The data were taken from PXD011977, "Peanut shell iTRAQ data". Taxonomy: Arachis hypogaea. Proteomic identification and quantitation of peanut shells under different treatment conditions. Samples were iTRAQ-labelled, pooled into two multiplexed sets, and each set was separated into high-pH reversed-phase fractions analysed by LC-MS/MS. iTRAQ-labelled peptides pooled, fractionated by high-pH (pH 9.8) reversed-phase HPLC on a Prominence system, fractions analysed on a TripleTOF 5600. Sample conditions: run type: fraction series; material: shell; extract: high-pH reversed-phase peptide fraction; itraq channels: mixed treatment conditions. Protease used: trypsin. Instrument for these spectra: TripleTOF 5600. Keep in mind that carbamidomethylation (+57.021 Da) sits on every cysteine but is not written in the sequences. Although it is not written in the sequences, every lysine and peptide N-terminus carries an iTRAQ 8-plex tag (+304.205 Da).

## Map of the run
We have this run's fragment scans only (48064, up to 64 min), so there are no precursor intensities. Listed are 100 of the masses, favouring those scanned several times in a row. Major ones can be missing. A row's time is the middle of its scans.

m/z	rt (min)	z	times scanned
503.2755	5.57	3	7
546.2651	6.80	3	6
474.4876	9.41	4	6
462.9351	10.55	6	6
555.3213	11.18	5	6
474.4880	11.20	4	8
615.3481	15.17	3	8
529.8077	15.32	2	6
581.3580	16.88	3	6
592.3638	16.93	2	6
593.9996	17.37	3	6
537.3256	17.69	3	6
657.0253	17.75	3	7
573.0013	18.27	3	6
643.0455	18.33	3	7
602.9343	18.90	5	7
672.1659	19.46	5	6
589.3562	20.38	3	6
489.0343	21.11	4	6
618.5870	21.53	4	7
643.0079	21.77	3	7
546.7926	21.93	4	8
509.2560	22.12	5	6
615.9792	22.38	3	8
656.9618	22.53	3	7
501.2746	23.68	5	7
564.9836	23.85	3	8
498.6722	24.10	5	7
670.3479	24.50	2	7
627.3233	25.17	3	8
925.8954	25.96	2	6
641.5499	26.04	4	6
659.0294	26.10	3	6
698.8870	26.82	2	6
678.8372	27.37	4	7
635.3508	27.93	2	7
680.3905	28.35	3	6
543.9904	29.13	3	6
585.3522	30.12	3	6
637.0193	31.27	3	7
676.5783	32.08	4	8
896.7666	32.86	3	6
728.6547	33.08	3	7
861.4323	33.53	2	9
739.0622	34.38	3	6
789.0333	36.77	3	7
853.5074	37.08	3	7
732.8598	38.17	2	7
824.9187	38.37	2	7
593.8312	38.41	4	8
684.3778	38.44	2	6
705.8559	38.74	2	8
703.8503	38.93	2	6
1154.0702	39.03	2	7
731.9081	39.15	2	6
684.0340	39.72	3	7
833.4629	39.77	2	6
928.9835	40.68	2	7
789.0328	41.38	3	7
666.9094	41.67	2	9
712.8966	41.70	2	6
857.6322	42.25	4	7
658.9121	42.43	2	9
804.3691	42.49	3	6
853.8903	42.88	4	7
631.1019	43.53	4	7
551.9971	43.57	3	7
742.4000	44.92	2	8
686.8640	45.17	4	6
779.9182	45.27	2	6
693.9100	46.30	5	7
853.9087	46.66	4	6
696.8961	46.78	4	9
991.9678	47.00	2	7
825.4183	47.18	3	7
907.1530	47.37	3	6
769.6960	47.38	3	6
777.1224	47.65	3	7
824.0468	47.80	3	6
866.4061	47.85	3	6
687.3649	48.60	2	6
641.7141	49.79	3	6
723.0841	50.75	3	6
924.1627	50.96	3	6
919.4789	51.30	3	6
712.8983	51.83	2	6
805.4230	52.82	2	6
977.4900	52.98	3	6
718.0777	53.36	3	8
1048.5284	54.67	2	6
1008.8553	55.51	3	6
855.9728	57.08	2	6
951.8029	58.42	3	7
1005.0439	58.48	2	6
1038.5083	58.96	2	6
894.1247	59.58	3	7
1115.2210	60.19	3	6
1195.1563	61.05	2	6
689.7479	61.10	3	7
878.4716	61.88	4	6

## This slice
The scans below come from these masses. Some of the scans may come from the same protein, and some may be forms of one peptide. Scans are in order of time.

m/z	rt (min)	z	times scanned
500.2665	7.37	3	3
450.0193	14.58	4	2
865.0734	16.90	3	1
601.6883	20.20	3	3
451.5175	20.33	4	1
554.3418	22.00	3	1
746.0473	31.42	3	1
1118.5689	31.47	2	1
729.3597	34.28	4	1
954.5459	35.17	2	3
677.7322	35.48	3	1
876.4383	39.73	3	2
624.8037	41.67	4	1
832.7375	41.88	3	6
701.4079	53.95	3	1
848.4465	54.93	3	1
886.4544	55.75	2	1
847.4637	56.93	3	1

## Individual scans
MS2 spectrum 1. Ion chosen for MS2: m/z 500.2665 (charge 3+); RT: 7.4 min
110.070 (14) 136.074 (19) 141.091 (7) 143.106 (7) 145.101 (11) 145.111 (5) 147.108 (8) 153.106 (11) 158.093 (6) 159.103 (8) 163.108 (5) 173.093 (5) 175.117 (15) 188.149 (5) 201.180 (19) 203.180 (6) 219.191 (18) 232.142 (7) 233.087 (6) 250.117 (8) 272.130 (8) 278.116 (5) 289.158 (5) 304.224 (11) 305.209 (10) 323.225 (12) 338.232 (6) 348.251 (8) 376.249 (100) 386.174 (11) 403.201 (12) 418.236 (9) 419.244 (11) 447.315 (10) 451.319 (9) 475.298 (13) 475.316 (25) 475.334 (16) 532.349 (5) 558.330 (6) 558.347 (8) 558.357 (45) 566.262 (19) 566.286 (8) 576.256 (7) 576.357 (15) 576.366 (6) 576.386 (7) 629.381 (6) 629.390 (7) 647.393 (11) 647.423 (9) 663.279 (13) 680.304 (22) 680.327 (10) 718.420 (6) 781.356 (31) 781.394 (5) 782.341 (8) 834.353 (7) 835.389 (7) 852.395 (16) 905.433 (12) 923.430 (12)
Peak identities: 136.07: immonium Y | 158.09: y1-NH3 | 173.09: TA internal | 175.12: y1 | 272.13: y2-NH3 | 289.16: y2 | 305.21: tag ion | 348.25: a1 | 376.25: b1 | 386.17: y3-NH3 | 403.20: y3 | 447.32: a2 | 475.32: b2 | 558.36: b3-H2O | 566.26: y4 | 576.37: b3 | 629.39: b4-H2O | 647.39: b4 | 663.28: y5-NH3 | 680.30: y5 | 781.36: y6 | 852.40: y7 | 905.43: y8-H2O | 923.43: y8
Sequence: AVTAATNYNNR
Probability correct: 99%
Next best: none
Source protein: Galactokinase (Ahy_A01g001101, A0A445EM30)

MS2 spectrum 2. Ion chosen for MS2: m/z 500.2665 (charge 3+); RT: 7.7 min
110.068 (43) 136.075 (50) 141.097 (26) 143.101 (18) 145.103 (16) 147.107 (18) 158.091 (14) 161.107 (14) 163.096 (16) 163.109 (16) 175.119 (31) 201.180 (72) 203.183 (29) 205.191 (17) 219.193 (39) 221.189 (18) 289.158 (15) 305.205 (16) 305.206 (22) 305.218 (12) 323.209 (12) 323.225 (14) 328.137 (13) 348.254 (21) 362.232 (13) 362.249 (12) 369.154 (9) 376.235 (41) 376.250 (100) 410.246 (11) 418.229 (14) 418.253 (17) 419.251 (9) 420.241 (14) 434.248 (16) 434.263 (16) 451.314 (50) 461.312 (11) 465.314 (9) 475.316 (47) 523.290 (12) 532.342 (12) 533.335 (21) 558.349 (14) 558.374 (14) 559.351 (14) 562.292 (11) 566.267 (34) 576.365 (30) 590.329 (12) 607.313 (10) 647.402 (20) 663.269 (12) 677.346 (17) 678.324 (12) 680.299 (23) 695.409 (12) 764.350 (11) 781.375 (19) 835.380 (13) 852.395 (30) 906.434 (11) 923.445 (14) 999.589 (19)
The same precursor as scan 1 and at about the same time. The peaks in common include that scan's b1, b2, b3, b4, y1, y2, y4 and y7.
Peak identities: 136.08: immonium Y | 158.09: y1-NH3 | 175.12: y1 | 289.16: y2 | 348.25: a1 | 376.25: b1 | 475.32: b2 | 558.35: b3-H2O | 566.27: y4 | 576.37: b3 | 647.40: b4 | 852.40: y7
Sequence: AVTAATNYNNR
Probability correct: 99%
Next best: none
Source protein: Galactokinase (Ahy_A01g001101, A0A445EM30)

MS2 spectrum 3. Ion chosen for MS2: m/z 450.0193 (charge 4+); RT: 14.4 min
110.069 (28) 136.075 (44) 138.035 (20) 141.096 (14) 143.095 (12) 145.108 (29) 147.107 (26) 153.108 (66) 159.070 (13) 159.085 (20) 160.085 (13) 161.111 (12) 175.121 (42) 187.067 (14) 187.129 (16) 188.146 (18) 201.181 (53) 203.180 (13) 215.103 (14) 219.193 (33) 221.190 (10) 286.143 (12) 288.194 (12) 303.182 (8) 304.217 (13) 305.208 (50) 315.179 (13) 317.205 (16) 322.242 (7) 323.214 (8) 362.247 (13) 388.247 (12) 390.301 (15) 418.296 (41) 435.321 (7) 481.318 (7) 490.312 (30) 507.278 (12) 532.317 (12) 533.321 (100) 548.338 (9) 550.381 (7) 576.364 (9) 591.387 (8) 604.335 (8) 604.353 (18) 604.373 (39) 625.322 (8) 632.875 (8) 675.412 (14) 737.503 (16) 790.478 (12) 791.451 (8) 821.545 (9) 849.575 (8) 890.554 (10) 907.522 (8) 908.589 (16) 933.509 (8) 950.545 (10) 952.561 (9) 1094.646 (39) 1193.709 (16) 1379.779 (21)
Peak identities: 175.12: y1 | 304.22: y2^2 | 390.30: a1 | 418.30: b1 | 481.32: y6-H2O^2 | 490.31: y6^2 | 533.32: b2 | 576.36: a3 | 604.35: b3 | 632.88: y9^2 | 821.55: y4 | 908.59: y5 | 1094.65: y7 | 1193.71: y8 | 1379.78: y10
Sequence: IDAVDASTIKR
Probability correct: 99%
Next best: none
Source protein: mitochondrial processing peptidase (Ahy_A07g036377, A0A445CG04)

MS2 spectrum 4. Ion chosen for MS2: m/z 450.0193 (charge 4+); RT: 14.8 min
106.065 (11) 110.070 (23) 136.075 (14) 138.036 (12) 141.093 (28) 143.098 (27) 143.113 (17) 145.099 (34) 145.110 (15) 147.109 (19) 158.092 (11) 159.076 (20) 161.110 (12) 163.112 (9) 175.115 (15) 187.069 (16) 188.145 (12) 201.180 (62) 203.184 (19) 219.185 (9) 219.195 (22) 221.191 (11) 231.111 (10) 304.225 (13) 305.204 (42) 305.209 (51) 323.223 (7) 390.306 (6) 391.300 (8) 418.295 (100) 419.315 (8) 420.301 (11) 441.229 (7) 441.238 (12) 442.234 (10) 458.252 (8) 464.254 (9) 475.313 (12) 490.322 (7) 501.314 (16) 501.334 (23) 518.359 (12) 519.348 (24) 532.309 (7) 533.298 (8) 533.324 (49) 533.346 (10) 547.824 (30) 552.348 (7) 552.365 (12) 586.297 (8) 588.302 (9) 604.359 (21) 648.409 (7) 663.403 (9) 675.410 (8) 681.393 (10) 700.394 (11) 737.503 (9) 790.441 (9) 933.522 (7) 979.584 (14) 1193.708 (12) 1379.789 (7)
The same precursor as scan 3 and at about the same time. Shared peaks include scan 3's b1, b2, b3, y6^2, y8 and y10.
Peak identities: 158.09: y1-NH3 | 305.21: tag ion | 390.31: a1 | 418.30: b1 | 490.32: y6^2 | 533.32: b2 | 547.82: y7^2 | 604.36: b3 | 681.39: y10-H2O^2 | 1193.71: y8 | 1379.79: y10
Sequence: IDAVDASTIKR
Probability correct: 95%
Next best: none
Source protein: mitochondrial processing peptidase (Ahy_A07g036377, A0A445CG04)

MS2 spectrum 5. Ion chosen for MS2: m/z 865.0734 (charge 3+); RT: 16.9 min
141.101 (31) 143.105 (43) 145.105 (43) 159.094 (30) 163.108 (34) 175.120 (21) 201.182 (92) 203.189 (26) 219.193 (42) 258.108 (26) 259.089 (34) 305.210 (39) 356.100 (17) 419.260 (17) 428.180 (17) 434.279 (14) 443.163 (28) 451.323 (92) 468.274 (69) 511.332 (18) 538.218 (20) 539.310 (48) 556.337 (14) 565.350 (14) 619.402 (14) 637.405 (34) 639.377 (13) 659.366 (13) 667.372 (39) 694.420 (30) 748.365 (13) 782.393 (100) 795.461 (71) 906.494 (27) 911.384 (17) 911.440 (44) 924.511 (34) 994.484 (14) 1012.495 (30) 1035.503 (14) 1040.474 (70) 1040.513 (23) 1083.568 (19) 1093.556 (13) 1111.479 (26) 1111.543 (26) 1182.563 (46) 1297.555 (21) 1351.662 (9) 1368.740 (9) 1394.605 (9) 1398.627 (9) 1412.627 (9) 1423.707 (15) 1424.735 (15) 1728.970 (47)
Peak identities: 159.09: immonium W | 258.11: QE internal | 451.32: y1 | 468.27: b1 | 539.31: b2 | 637.41: y2 | 639.38: a3 | 667.37: b3 | 694.42: y3 | 782.39: b4 | 795.46: y4 | 906.49: y5-H2O | 911.44: b5 | 924.51: y5 | 1012.50: a6 | 1040.47: b6 | 1111.54: b7 | 1182.56: b8 | 1394.61: b10-H2O | 1412.63: b10
Sequence: YAQDEEAADDQEETGWK
Probability correct: 99%
Next best: none
Source protein: Transmembrane 9 superfamily member (Ahy_B03g061963, A0A444ZSJ2)

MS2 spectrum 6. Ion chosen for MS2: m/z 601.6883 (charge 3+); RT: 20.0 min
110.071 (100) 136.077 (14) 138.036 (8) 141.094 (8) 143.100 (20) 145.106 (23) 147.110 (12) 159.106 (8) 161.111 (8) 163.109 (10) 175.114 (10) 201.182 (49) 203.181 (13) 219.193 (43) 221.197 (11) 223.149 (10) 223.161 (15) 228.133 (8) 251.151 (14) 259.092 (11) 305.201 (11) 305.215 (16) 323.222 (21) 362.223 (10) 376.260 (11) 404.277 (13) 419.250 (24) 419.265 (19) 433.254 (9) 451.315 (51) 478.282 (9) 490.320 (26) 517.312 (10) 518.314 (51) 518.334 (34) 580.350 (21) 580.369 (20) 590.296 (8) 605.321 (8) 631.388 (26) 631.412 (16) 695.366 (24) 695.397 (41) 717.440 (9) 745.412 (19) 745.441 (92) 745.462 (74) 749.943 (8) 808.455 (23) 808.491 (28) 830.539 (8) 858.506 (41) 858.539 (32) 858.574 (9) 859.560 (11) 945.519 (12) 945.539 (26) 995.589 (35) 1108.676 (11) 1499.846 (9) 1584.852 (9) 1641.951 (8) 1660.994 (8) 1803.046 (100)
Peak identities: 110.07: immonium H | 305.22: tag ion | 419.25: b2 | 451.32: y1 | 478.28: LNIH internal | 490.32: a3 | 518.33: b3 | 580.37: y2 | 631.41: b4 | 695.40: y3 | 745.44: b5 | 830.54: a6 | 858.54: b6 | 945.54: y5 | 995.59: b7 | 1108.68: b8
Sequence: GGVLNIHIDEK
Probability correct: 99%
Next best: none
Source protein: Isomerase (Ahy_A02g006096, A0A445E971)

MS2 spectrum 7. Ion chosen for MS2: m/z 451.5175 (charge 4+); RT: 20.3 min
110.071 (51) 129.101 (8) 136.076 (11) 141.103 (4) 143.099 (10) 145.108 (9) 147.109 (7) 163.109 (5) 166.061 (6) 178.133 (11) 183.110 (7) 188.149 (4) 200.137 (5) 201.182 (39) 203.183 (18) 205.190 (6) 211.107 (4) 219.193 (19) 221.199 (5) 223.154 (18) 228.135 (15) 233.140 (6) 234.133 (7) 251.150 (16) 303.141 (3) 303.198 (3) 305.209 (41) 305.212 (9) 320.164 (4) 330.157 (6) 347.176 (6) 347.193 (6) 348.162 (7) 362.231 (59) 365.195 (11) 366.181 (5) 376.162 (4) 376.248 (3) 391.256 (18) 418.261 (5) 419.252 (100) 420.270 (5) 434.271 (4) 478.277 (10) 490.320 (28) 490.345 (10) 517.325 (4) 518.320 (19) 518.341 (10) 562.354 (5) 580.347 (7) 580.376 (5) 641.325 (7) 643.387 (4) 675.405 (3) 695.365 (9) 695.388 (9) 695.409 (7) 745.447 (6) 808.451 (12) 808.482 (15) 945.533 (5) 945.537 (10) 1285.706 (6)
Same neutral mass as scan 6, at another charge and at about the same time. Shared peaks include scan 6's b2, b5, y3 and y5.
Peak identities: 110.07: immonium H | 200.14: LN-CO internal | 223.15: IH-CO internal | 228.14: LN internal | 251.15: IH internal | 305.21: tag ion | 362.23: b1 | 391.26: a2 | 419.25: b2 | 478.28: LNIH internal | 490.32: a3 | 518.32: b3 | 562.35: y2-H2O | 643.39: y8^2 | 695.39: y3 | 745.45: b5 | 808.48: y4 | 945.53: y5
Sequence: GGVLNIHIDEK
Probability correct: 99%
Next best: none
Source protein: Isomerase (Ahy_A02g006096, A0A445E971)

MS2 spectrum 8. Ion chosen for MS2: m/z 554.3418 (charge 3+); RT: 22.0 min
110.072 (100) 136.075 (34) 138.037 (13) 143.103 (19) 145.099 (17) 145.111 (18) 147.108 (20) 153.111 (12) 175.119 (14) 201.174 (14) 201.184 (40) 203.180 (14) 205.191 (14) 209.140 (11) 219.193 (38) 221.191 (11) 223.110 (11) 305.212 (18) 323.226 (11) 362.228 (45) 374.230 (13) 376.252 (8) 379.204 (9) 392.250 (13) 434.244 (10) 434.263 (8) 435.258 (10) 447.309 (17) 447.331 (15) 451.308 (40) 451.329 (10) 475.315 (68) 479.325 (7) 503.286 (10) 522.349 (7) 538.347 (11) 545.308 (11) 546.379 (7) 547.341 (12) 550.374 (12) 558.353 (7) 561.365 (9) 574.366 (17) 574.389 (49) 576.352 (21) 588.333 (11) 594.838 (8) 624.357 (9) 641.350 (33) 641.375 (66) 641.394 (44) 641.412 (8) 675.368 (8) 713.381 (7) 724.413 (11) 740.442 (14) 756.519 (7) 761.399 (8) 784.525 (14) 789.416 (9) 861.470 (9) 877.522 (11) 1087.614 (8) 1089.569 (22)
Peak identities: 110.07: immonium H | 175.12: y1 | 305.21: tag ion | 362.23: b1 | 447.33: a2 | 475.32: b2 | 574.39: b3 | 624.36: y5-NH3 | 641.38: y5 | 740.44: y6 | 784.53: b5
Sequence: GLVPLHVPLQQR
Probability correct: 99%
Next best: none
Source protein: Methyltransferase type 11 domain-containing protein (Ahy_A09g042600, A0A445BGH0)

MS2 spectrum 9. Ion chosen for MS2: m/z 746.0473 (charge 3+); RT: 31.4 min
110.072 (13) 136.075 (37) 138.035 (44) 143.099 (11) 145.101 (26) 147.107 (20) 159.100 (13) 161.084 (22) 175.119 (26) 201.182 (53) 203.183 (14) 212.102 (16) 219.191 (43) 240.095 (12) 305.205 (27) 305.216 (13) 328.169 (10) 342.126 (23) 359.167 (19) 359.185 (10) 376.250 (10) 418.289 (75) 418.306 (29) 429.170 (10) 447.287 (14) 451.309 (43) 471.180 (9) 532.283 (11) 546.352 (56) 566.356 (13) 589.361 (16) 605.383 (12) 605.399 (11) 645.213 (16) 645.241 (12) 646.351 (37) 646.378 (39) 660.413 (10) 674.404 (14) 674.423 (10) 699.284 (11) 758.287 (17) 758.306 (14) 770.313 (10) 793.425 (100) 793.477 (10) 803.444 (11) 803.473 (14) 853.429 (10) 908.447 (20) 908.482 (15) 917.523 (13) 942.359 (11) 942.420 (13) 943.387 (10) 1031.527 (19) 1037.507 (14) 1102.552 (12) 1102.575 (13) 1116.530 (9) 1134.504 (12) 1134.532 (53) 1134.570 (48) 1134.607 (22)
Peak identities: 175.12: y1 | 342.13: PED internal | 359.17: FPN internal | 418.29: b1 | 429.17: ENNA internal | 532.28: y4-NH3 | 546.35: b2 | 646.38: y5 | 674.42: b3 | 793.43: y6 | 803.44: b4 | 908.45: y7 | 1031.53: b6 | 1037.51: y8 | 1102.58: b7 | 1116.53: y9-H2O | 1134.57: y9
Sequence: IQQENNAPEDFPNFIR
Probability correct: 99%
Next best: none
Source protein: peptidylprolyl isomerase (Ahy_B02g057901, A0A445AD11)

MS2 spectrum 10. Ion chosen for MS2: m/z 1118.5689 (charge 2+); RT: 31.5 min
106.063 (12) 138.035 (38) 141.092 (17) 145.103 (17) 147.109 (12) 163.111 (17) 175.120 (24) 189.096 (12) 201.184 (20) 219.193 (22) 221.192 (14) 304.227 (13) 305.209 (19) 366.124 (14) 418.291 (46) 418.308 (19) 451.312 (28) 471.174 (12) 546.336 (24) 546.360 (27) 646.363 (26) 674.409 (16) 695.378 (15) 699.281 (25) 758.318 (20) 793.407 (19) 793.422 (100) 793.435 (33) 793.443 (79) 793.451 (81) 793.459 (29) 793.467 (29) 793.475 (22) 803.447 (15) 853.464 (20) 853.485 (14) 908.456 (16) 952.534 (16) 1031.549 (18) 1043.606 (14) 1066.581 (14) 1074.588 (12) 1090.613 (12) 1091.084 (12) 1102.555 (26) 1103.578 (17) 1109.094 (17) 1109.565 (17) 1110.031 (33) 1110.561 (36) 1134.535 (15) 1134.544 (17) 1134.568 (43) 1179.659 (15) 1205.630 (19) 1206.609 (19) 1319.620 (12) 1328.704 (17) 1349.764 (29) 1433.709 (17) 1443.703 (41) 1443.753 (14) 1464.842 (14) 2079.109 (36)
Same neutral mass as scan 9, at another charge and at about the same time. Recurring here: scan 9's b3, b4, b6, y1, y5, y6, y7 and y9.
Peak identities: 175.12: y1 | 418.29: b1 | 546.36: b2 | 646.36: y5 | 674.41: b3 | 793.44: y6 | 803.45: b4 | 908.46: y7 | 1031.55: b6 | 1109.57: prec-H2O^2 | 1134.57: y9 | 1319.62: y11 | 1433.71: y12 | 1443.70: b10
Sequence: IQQENNAPEDFPNFIR
Probability correct: 99%
Next best: none
Source protein: peptidylprolyl isomerase (Ahy_B02g057901, A0A445AD11)

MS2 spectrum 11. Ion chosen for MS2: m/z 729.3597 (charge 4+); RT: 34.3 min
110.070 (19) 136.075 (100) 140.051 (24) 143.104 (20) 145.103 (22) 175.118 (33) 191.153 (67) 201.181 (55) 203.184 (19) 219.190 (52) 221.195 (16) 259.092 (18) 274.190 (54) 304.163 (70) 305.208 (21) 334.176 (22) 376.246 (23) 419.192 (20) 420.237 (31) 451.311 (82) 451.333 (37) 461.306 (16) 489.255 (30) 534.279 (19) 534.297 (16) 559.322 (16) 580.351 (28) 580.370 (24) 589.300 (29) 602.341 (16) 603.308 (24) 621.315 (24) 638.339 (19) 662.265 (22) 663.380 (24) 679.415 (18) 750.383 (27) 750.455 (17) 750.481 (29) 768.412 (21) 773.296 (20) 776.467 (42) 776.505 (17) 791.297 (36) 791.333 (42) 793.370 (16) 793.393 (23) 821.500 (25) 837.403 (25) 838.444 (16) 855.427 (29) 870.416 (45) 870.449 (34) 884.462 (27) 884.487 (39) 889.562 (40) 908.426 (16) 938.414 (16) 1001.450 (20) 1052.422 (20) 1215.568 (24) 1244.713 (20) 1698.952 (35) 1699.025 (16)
Peak identities: 110.07: immonium H | 136.08: immonium Y | 175.12: y1 | 274.19: y2 | 376.25: b1 | 589.30: y5 | 621.32: b3-NH3 | 638.34: b3 | 750.38: b11-NH3^2 | 793.39: y7 | 908.43: y8
Sequence: AFN[Deamidated]STLPEHTINVNYDGFAEDVR
Probability correct: 30%
Next best: AFNSTLPEHTINVNYDGFAEDVR at M+1 (confidence 5%)
Source protein: Pyruvate kinase (Ahy_A09g043544, A0A445BII9), if the peptide is right

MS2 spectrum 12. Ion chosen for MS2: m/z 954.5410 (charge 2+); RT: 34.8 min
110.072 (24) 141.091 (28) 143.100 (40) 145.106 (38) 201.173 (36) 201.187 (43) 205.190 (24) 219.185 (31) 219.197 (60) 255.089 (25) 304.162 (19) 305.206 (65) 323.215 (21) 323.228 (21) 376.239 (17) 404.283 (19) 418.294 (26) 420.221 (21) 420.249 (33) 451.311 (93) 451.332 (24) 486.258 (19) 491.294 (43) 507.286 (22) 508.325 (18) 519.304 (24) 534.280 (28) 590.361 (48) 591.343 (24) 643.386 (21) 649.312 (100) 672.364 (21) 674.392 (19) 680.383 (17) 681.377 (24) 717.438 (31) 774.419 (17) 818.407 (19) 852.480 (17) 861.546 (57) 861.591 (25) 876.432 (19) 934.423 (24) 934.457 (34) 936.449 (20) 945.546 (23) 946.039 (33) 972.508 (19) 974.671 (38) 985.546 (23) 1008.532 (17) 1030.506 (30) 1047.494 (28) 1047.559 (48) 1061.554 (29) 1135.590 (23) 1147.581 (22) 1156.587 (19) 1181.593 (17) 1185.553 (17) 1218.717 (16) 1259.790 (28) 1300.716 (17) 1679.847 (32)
Peak identities: none made
Sequence: unknown

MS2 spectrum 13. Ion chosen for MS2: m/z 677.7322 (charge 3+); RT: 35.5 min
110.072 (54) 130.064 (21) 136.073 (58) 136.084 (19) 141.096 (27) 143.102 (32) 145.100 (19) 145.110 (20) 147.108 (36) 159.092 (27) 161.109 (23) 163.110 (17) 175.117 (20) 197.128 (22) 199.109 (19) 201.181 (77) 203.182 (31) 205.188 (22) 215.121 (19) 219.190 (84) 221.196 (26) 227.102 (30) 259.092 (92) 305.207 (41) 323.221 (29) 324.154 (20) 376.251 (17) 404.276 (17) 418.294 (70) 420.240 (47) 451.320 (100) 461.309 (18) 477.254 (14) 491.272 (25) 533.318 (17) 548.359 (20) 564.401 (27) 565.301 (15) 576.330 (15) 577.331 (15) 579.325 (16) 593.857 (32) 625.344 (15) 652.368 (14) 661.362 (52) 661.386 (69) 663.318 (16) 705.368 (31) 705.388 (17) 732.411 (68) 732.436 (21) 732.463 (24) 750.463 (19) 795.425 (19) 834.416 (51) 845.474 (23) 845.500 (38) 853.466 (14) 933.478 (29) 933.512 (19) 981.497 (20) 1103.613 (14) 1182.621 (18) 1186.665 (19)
Peak identities: 324.15: PPE internal | 418.29: b1 | 451.32: y1 | 564.40: y2 | 593.86: y8^2 | 661.39: b3 | 732.41: b4 | 732.46: y4-H2O | 750.46: y4 | 845.50: b5
Sequence: LQDAIPPEIGELK
Probability correct: 90%
Next best: none
Source protein: Leucine-rich repeat-containing N-terminal plant-type domain-containing protein (Ahy_A05g024200, A0A445D602)

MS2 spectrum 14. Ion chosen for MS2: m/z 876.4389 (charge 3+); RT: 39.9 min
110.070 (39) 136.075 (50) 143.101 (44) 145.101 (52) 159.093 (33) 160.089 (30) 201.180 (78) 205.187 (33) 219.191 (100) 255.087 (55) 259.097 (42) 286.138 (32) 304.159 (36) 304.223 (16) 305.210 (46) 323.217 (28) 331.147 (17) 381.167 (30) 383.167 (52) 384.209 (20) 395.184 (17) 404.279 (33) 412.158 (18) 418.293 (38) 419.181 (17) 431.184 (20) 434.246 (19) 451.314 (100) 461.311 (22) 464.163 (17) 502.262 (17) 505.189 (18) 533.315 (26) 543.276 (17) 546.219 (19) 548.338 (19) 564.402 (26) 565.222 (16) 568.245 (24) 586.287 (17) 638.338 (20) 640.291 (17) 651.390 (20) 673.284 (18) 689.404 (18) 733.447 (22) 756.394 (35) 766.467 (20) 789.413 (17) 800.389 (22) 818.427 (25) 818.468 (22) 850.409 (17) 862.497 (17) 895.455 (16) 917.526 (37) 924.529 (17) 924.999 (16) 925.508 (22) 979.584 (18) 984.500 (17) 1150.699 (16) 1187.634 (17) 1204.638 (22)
Peak identities: 136.08: immonium Y | 404.28: b1 | 451.31: y1 | 461.31: b2 | 689.40: b4 | 818.47: b5 | 917.53: b6 | 925.51: y5-H2O | 1204.64: b9
Sequence: VGIN[Deamidated]EVAESMMAFNTNYK
Probability correct: 30%
Next best: none
Source protein: mitochondrial processing peptidase (Ahy_A07g036377, A0A445CG04), if the peptide is right

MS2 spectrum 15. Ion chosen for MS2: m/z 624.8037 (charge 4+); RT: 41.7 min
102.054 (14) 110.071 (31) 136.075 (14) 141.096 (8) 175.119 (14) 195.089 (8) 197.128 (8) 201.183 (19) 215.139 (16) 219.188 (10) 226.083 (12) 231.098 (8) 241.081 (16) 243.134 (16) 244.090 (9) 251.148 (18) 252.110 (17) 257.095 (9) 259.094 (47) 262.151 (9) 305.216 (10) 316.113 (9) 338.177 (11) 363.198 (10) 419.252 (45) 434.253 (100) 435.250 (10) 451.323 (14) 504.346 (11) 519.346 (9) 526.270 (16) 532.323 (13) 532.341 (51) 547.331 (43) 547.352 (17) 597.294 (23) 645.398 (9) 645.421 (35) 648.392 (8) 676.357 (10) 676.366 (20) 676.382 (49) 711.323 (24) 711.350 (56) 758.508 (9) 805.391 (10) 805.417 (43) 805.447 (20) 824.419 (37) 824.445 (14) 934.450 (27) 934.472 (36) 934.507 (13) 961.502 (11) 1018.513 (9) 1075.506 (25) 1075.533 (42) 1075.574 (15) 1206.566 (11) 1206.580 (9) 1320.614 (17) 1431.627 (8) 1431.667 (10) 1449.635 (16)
Peak identities: 102.05: immonium E | 110.07: immonium H | 136.08: immonium Y | 175.12: y1 | 195.09: GH internal | 215.14: LE-CO internal | 231.10: EE-CO internal | 241.08: EE-H2O internal | 243.13: LE internal | 251.15: HL internal | 252.11: GGH internal | 259.09: EE internal | 262.15: y2 | 363.20: y3 | 434.25: b1 | 519.35: a2 | 526.27: y4 | 547.33: b2 | 597.29: y5 | 648.39: a3 | 676.38: b3 | 711.35: y6 | 805.42: b4 | 824.42: y7 | 934.47: b5 | 961.50: y8 | 1018.51: y9 | 1075.53: y10 | 1206.57: y11 | 1320.61: y12 | 1431.63: y13-H2O | 1449.64: y13
Sequence: ELEEEIENMGGHLNAYTSR
Probability correct: 99%
Next best: none
Source protein: mitochondrial processing peptidase (Ahy_A07g036377, A0A445CG04)

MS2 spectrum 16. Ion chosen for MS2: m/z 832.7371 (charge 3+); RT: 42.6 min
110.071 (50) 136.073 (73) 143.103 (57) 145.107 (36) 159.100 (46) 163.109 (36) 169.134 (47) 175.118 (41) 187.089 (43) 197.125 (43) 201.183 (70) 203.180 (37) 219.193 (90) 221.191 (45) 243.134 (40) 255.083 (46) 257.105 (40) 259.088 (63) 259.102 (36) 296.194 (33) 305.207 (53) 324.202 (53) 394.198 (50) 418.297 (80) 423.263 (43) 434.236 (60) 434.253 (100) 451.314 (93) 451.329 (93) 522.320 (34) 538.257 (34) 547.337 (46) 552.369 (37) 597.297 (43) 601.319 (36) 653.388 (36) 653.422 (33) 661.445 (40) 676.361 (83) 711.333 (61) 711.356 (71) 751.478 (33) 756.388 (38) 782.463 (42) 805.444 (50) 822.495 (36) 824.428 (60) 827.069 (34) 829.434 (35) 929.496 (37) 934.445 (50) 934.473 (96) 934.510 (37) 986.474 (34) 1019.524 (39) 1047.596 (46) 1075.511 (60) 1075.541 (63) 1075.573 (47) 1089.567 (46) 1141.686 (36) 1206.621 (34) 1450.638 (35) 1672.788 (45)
The same neutral mass as scan 15, in a different charge state. The peaks in common include scan 15's b1, b2, b5, y1, y5, y6, y7 and y10.
Peak identities: 110.07: immonium H | 136.07: immonium Y | 175.12: y1 | 434.25: b1 | 547.34: b2 | 597.30: y5 | 711.33: y6 | 824.43: y7 | 827.07: prec-NH3^3 | 934.47: b5 | 1075.54: y10 | 1672.79: b12
Sequence: ELEEEIENMGGHLNAYTSR
Probability correct: 90%
Next best: none
Source protein: mitochondrial processing peptidase (Ahy_A07g036377, A0A445CG04)

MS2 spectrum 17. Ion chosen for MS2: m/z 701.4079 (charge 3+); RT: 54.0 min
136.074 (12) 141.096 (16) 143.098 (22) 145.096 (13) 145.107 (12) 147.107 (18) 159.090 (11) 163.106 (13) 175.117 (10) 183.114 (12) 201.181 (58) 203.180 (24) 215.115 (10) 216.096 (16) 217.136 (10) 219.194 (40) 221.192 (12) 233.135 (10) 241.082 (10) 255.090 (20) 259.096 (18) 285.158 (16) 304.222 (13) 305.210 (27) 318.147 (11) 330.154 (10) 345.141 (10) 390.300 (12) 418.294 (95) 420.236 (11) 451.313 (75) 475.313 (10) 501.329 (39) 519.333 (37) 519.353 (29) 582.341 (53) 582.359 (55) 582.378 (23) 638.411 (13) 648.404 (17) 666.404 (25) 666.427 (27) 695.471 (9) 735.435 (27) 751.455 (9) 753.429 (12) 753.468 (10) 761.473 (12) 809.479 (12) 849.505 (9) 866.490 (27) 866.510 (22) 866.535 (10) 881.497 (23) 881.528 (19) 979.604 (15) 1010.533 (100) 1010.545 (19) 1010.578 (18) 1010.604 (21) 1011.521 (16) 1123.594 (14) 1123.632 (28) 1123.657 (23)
Peak identities: 285.16: LGN internal | 305.21: tag ion | 345.14: SQE internal | 390.30: a1 | 418.29: b1 | 451.31: y1 | 501.33: b2-H2O | 519.35: b2 | 582.36: y2 | 638.41: a3 | 648.40: b3-H2O | 666.40: b3 | 735.44: b4-H2O | 809.48: y4 | 866.51: y5 | 881.50: b5 | 979.60: y6 | 1010.55: b6 | 1123.63: b7
Sequence: LTFSQELLGNIMK
Probability correct: 99%
Next best: none
Source protein: MHD domain-containing protein (Ahy_B06g079866, A0A444YGE5)

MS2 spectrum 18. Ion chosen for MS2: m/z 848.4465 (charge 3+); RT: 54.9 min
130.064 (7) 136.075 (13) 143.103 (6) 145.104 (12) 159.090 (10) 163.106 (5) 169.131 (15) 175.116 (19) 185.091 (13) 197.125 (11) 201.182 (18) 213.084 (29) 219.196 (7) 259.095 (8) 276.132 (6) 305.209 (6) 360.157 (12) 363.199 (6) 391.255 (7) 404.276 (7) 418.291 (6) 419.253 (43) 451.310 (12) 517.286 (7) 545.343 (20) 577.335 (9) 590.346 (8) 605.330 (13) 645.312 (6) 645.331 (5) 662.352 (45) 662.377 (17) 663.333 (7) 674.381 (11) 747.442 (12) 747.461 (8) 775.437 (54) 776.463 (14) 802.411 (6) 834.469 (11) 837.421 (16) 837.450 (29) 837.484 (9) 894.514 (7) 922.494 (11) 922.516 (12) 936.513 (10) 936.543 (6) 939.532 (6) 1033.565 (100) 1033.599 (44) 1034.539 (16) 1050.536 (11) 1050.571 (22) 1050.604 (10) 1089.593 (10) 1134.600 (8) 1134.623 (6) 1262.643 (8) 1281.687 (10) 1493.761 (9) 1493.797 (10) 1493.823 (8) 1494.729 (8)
Peak identities: 136.08: immonium Y | 159.09: immonium W | 175.12: y1 | 276.13: FQ internal | 360.16: PDF internal | 391.26: a1 | 419.25: b1 | 517.29: y9^2 | 545.34: y5 | 577.34: a2 | 605.33: b2 | 645.33: b3-NH3 | 662.35: b3 | 674.38: y6 | 747.44: a4 | 775.44: b4 | 802.41: y14-H2O^2 | 837.45: y7 | 894.51: a5 | 922.52: b5 | 936.51: y8 | 1033.57: y9 | 1050.57: b6 | 1134.62: y10 | 1262.64: b8 | 1281.69: y11 | 1493.76: y13
Sequence: NWGLFQPDFTPVYESGILR
Probability correct: 99%
Next best: none
Source protein: glucan endo-1,3-beta-D-glucosidase (Ahy_A04g017157, A0A445DA68)
Apparently also in the isolation window: LGDLMAATNNFSAENVLISTR [z=3] - 363.20: y3 | 590.35: b3 | 834.47: b5 | 1089.59: y10

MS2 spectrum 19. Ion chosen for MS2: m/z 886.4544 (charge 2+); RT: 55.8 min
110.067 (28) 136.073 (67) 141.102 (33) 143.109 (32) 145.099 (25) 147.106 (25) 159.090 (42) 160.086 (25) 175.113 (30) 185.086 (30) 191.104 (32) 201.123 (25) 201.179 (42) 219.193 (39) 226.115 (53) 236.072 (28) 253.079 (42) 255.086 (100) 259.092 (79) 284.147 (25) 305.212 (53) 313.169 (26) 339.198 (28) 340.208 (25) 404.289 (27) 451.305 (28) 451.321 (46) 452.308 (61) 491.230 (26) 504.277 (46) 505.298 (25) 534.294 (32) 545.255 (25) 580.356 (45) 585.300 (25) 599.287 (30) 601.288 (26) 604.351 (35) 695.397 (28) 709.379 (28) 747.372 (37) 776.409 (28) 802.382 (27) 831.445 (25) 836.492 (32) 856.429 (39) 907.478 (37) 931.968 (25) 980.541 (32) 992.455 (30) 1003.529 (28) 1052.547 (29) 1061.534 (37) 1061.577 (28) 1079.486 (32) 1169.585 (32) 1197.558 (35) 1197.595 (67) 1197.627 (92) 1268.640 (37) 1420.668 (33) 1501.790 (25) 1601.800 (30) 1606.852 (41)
Peak identities: 305.21: tag ion | 504.28: y4 | 709.38: b3 | 747.37: b10^2 | 1003.53: b5 | 1197.60: b7 | 1268.64: b8 | 1606.85: b11
Sequence: FQEFFGHAPQLF
Probability correct: 55%
Next best: none
Source protein: Galactokinase (Ahy_A01g001101, A0A445EM30), if the peptide is right

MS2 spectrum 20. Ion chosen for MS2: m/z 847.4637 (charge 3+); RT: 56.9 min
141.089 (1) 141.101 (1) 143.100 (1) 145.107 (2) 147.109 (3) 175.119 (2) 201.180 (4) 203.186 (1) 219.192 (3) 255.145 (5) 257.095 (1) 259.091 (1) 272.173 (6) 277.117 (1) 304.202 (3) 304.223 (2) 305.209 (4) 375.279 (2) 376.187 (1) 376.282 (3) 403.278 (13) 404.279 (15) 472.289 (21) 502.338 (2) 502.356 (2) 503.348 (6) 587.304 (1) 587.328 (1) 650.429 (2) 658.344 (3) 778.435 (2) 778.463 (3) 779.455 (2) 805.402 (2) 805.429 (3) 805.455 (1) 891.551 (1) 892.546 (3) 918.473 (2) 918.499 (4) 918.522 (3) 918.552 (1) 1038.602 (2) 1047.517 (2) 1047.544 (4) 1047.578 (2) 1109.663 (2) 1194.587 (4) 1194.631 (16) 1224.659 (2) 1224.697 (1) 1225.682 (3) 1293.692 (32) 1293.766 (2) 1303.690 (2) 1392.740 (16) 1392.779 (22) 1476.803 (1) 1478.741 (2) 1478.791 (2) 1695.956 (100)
Peak identities: none made
Sequence: no peptide assigned

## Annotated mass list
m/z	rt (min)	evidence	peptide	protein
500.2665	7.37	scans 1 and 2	AVTAATNYNNR	Galactokinase (A0A445EM30)
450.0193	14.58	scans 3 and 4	IDAVDASTIKR	mitochondrial processing peptidase (A0A445CG04)
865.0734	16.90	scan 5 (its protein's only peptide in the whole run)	YAQDEEAADDQEETGWK	Transmembrane 9 superfamily member (A0A444ZSJ2) (rests on one peptide)
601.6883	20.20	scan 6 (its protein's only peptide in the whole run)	GGVLNIHIDEK	Isomerase (A0A445E971) (rests on one peptide)
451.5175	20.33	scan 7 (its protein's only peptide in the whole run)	GGVLNIHIDEK	Isomerase (A0A445E971) (rests on one peptide)
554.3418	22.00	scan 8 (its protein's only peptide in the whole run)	GLVPLHVPLQQR	Methyltransferase type 11 domain-containing protein (A0A445BGH0) (rests on one peptide)
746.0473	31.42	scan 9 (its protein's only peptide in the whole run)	IQQENNAPEDFPNFIR	peptidylprolyl isomerase (A0A445AD11) (rests on one peptide)
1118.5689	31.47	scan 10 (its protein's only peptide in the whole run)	IQQENNAPEDFPNFIR	peptidylprolyl isomerase (A0A445AD11) (rests on one peptide)
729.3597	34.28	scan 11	AFN[Deamidated]STLPEHTINVNYDGFAEDVR (only a guess)	Pyruvate kinase (A0A445BII9), if the peptide is right
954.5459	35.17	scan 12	unlabelled	-
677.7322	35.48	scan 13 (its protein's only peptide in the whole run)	LQDAIPPEIGELK	Leucine-rich repeat-containing N-terminal plant-type domain-containing protein (A0A445D602) (rests on one peptide)
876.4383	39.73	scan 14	VGIN[Deamidated]EVAESMMAFNTNYK (only a guess)	mitochondrial processing peptidase (A0A445CG04), if the peptide is right
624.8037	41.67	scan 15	ELEEEIENMGGHLNAYTSR	mitochondrial processing peptidase (A0A445CG04)
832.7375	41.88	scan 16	ELEEEIENMGGHLNAYTSR	mitochondrial processing peptidase (A0A445CG04)
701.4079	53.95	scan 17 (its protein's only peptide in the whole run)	LTFSQELLGNIMK	MHD domain-containing protein (A0A444YGE5) (rests on one peptide)
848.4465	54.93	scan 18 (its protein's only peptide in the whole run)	NWGLFQPDFTPVYESGILR	glucan endo-1,3-beta-D-glucosidase (A0A445DA68) (rests on one peptide)
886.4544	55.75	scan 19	FQEFFGHAPQLF (uncertain)	Galactokinase (A0A445EM30), if the peptide is right
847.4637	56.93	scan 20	unlabelled	-

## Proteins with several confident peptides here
- Scans 3, 4, 15 and 16: 2 peptides of mitochondrial processing peptidase (Ahy_A07g036377, A0A445CG04). These scans cover residues 157-175 and 483-493 of its 530 residues. Scan 14 may belong here too.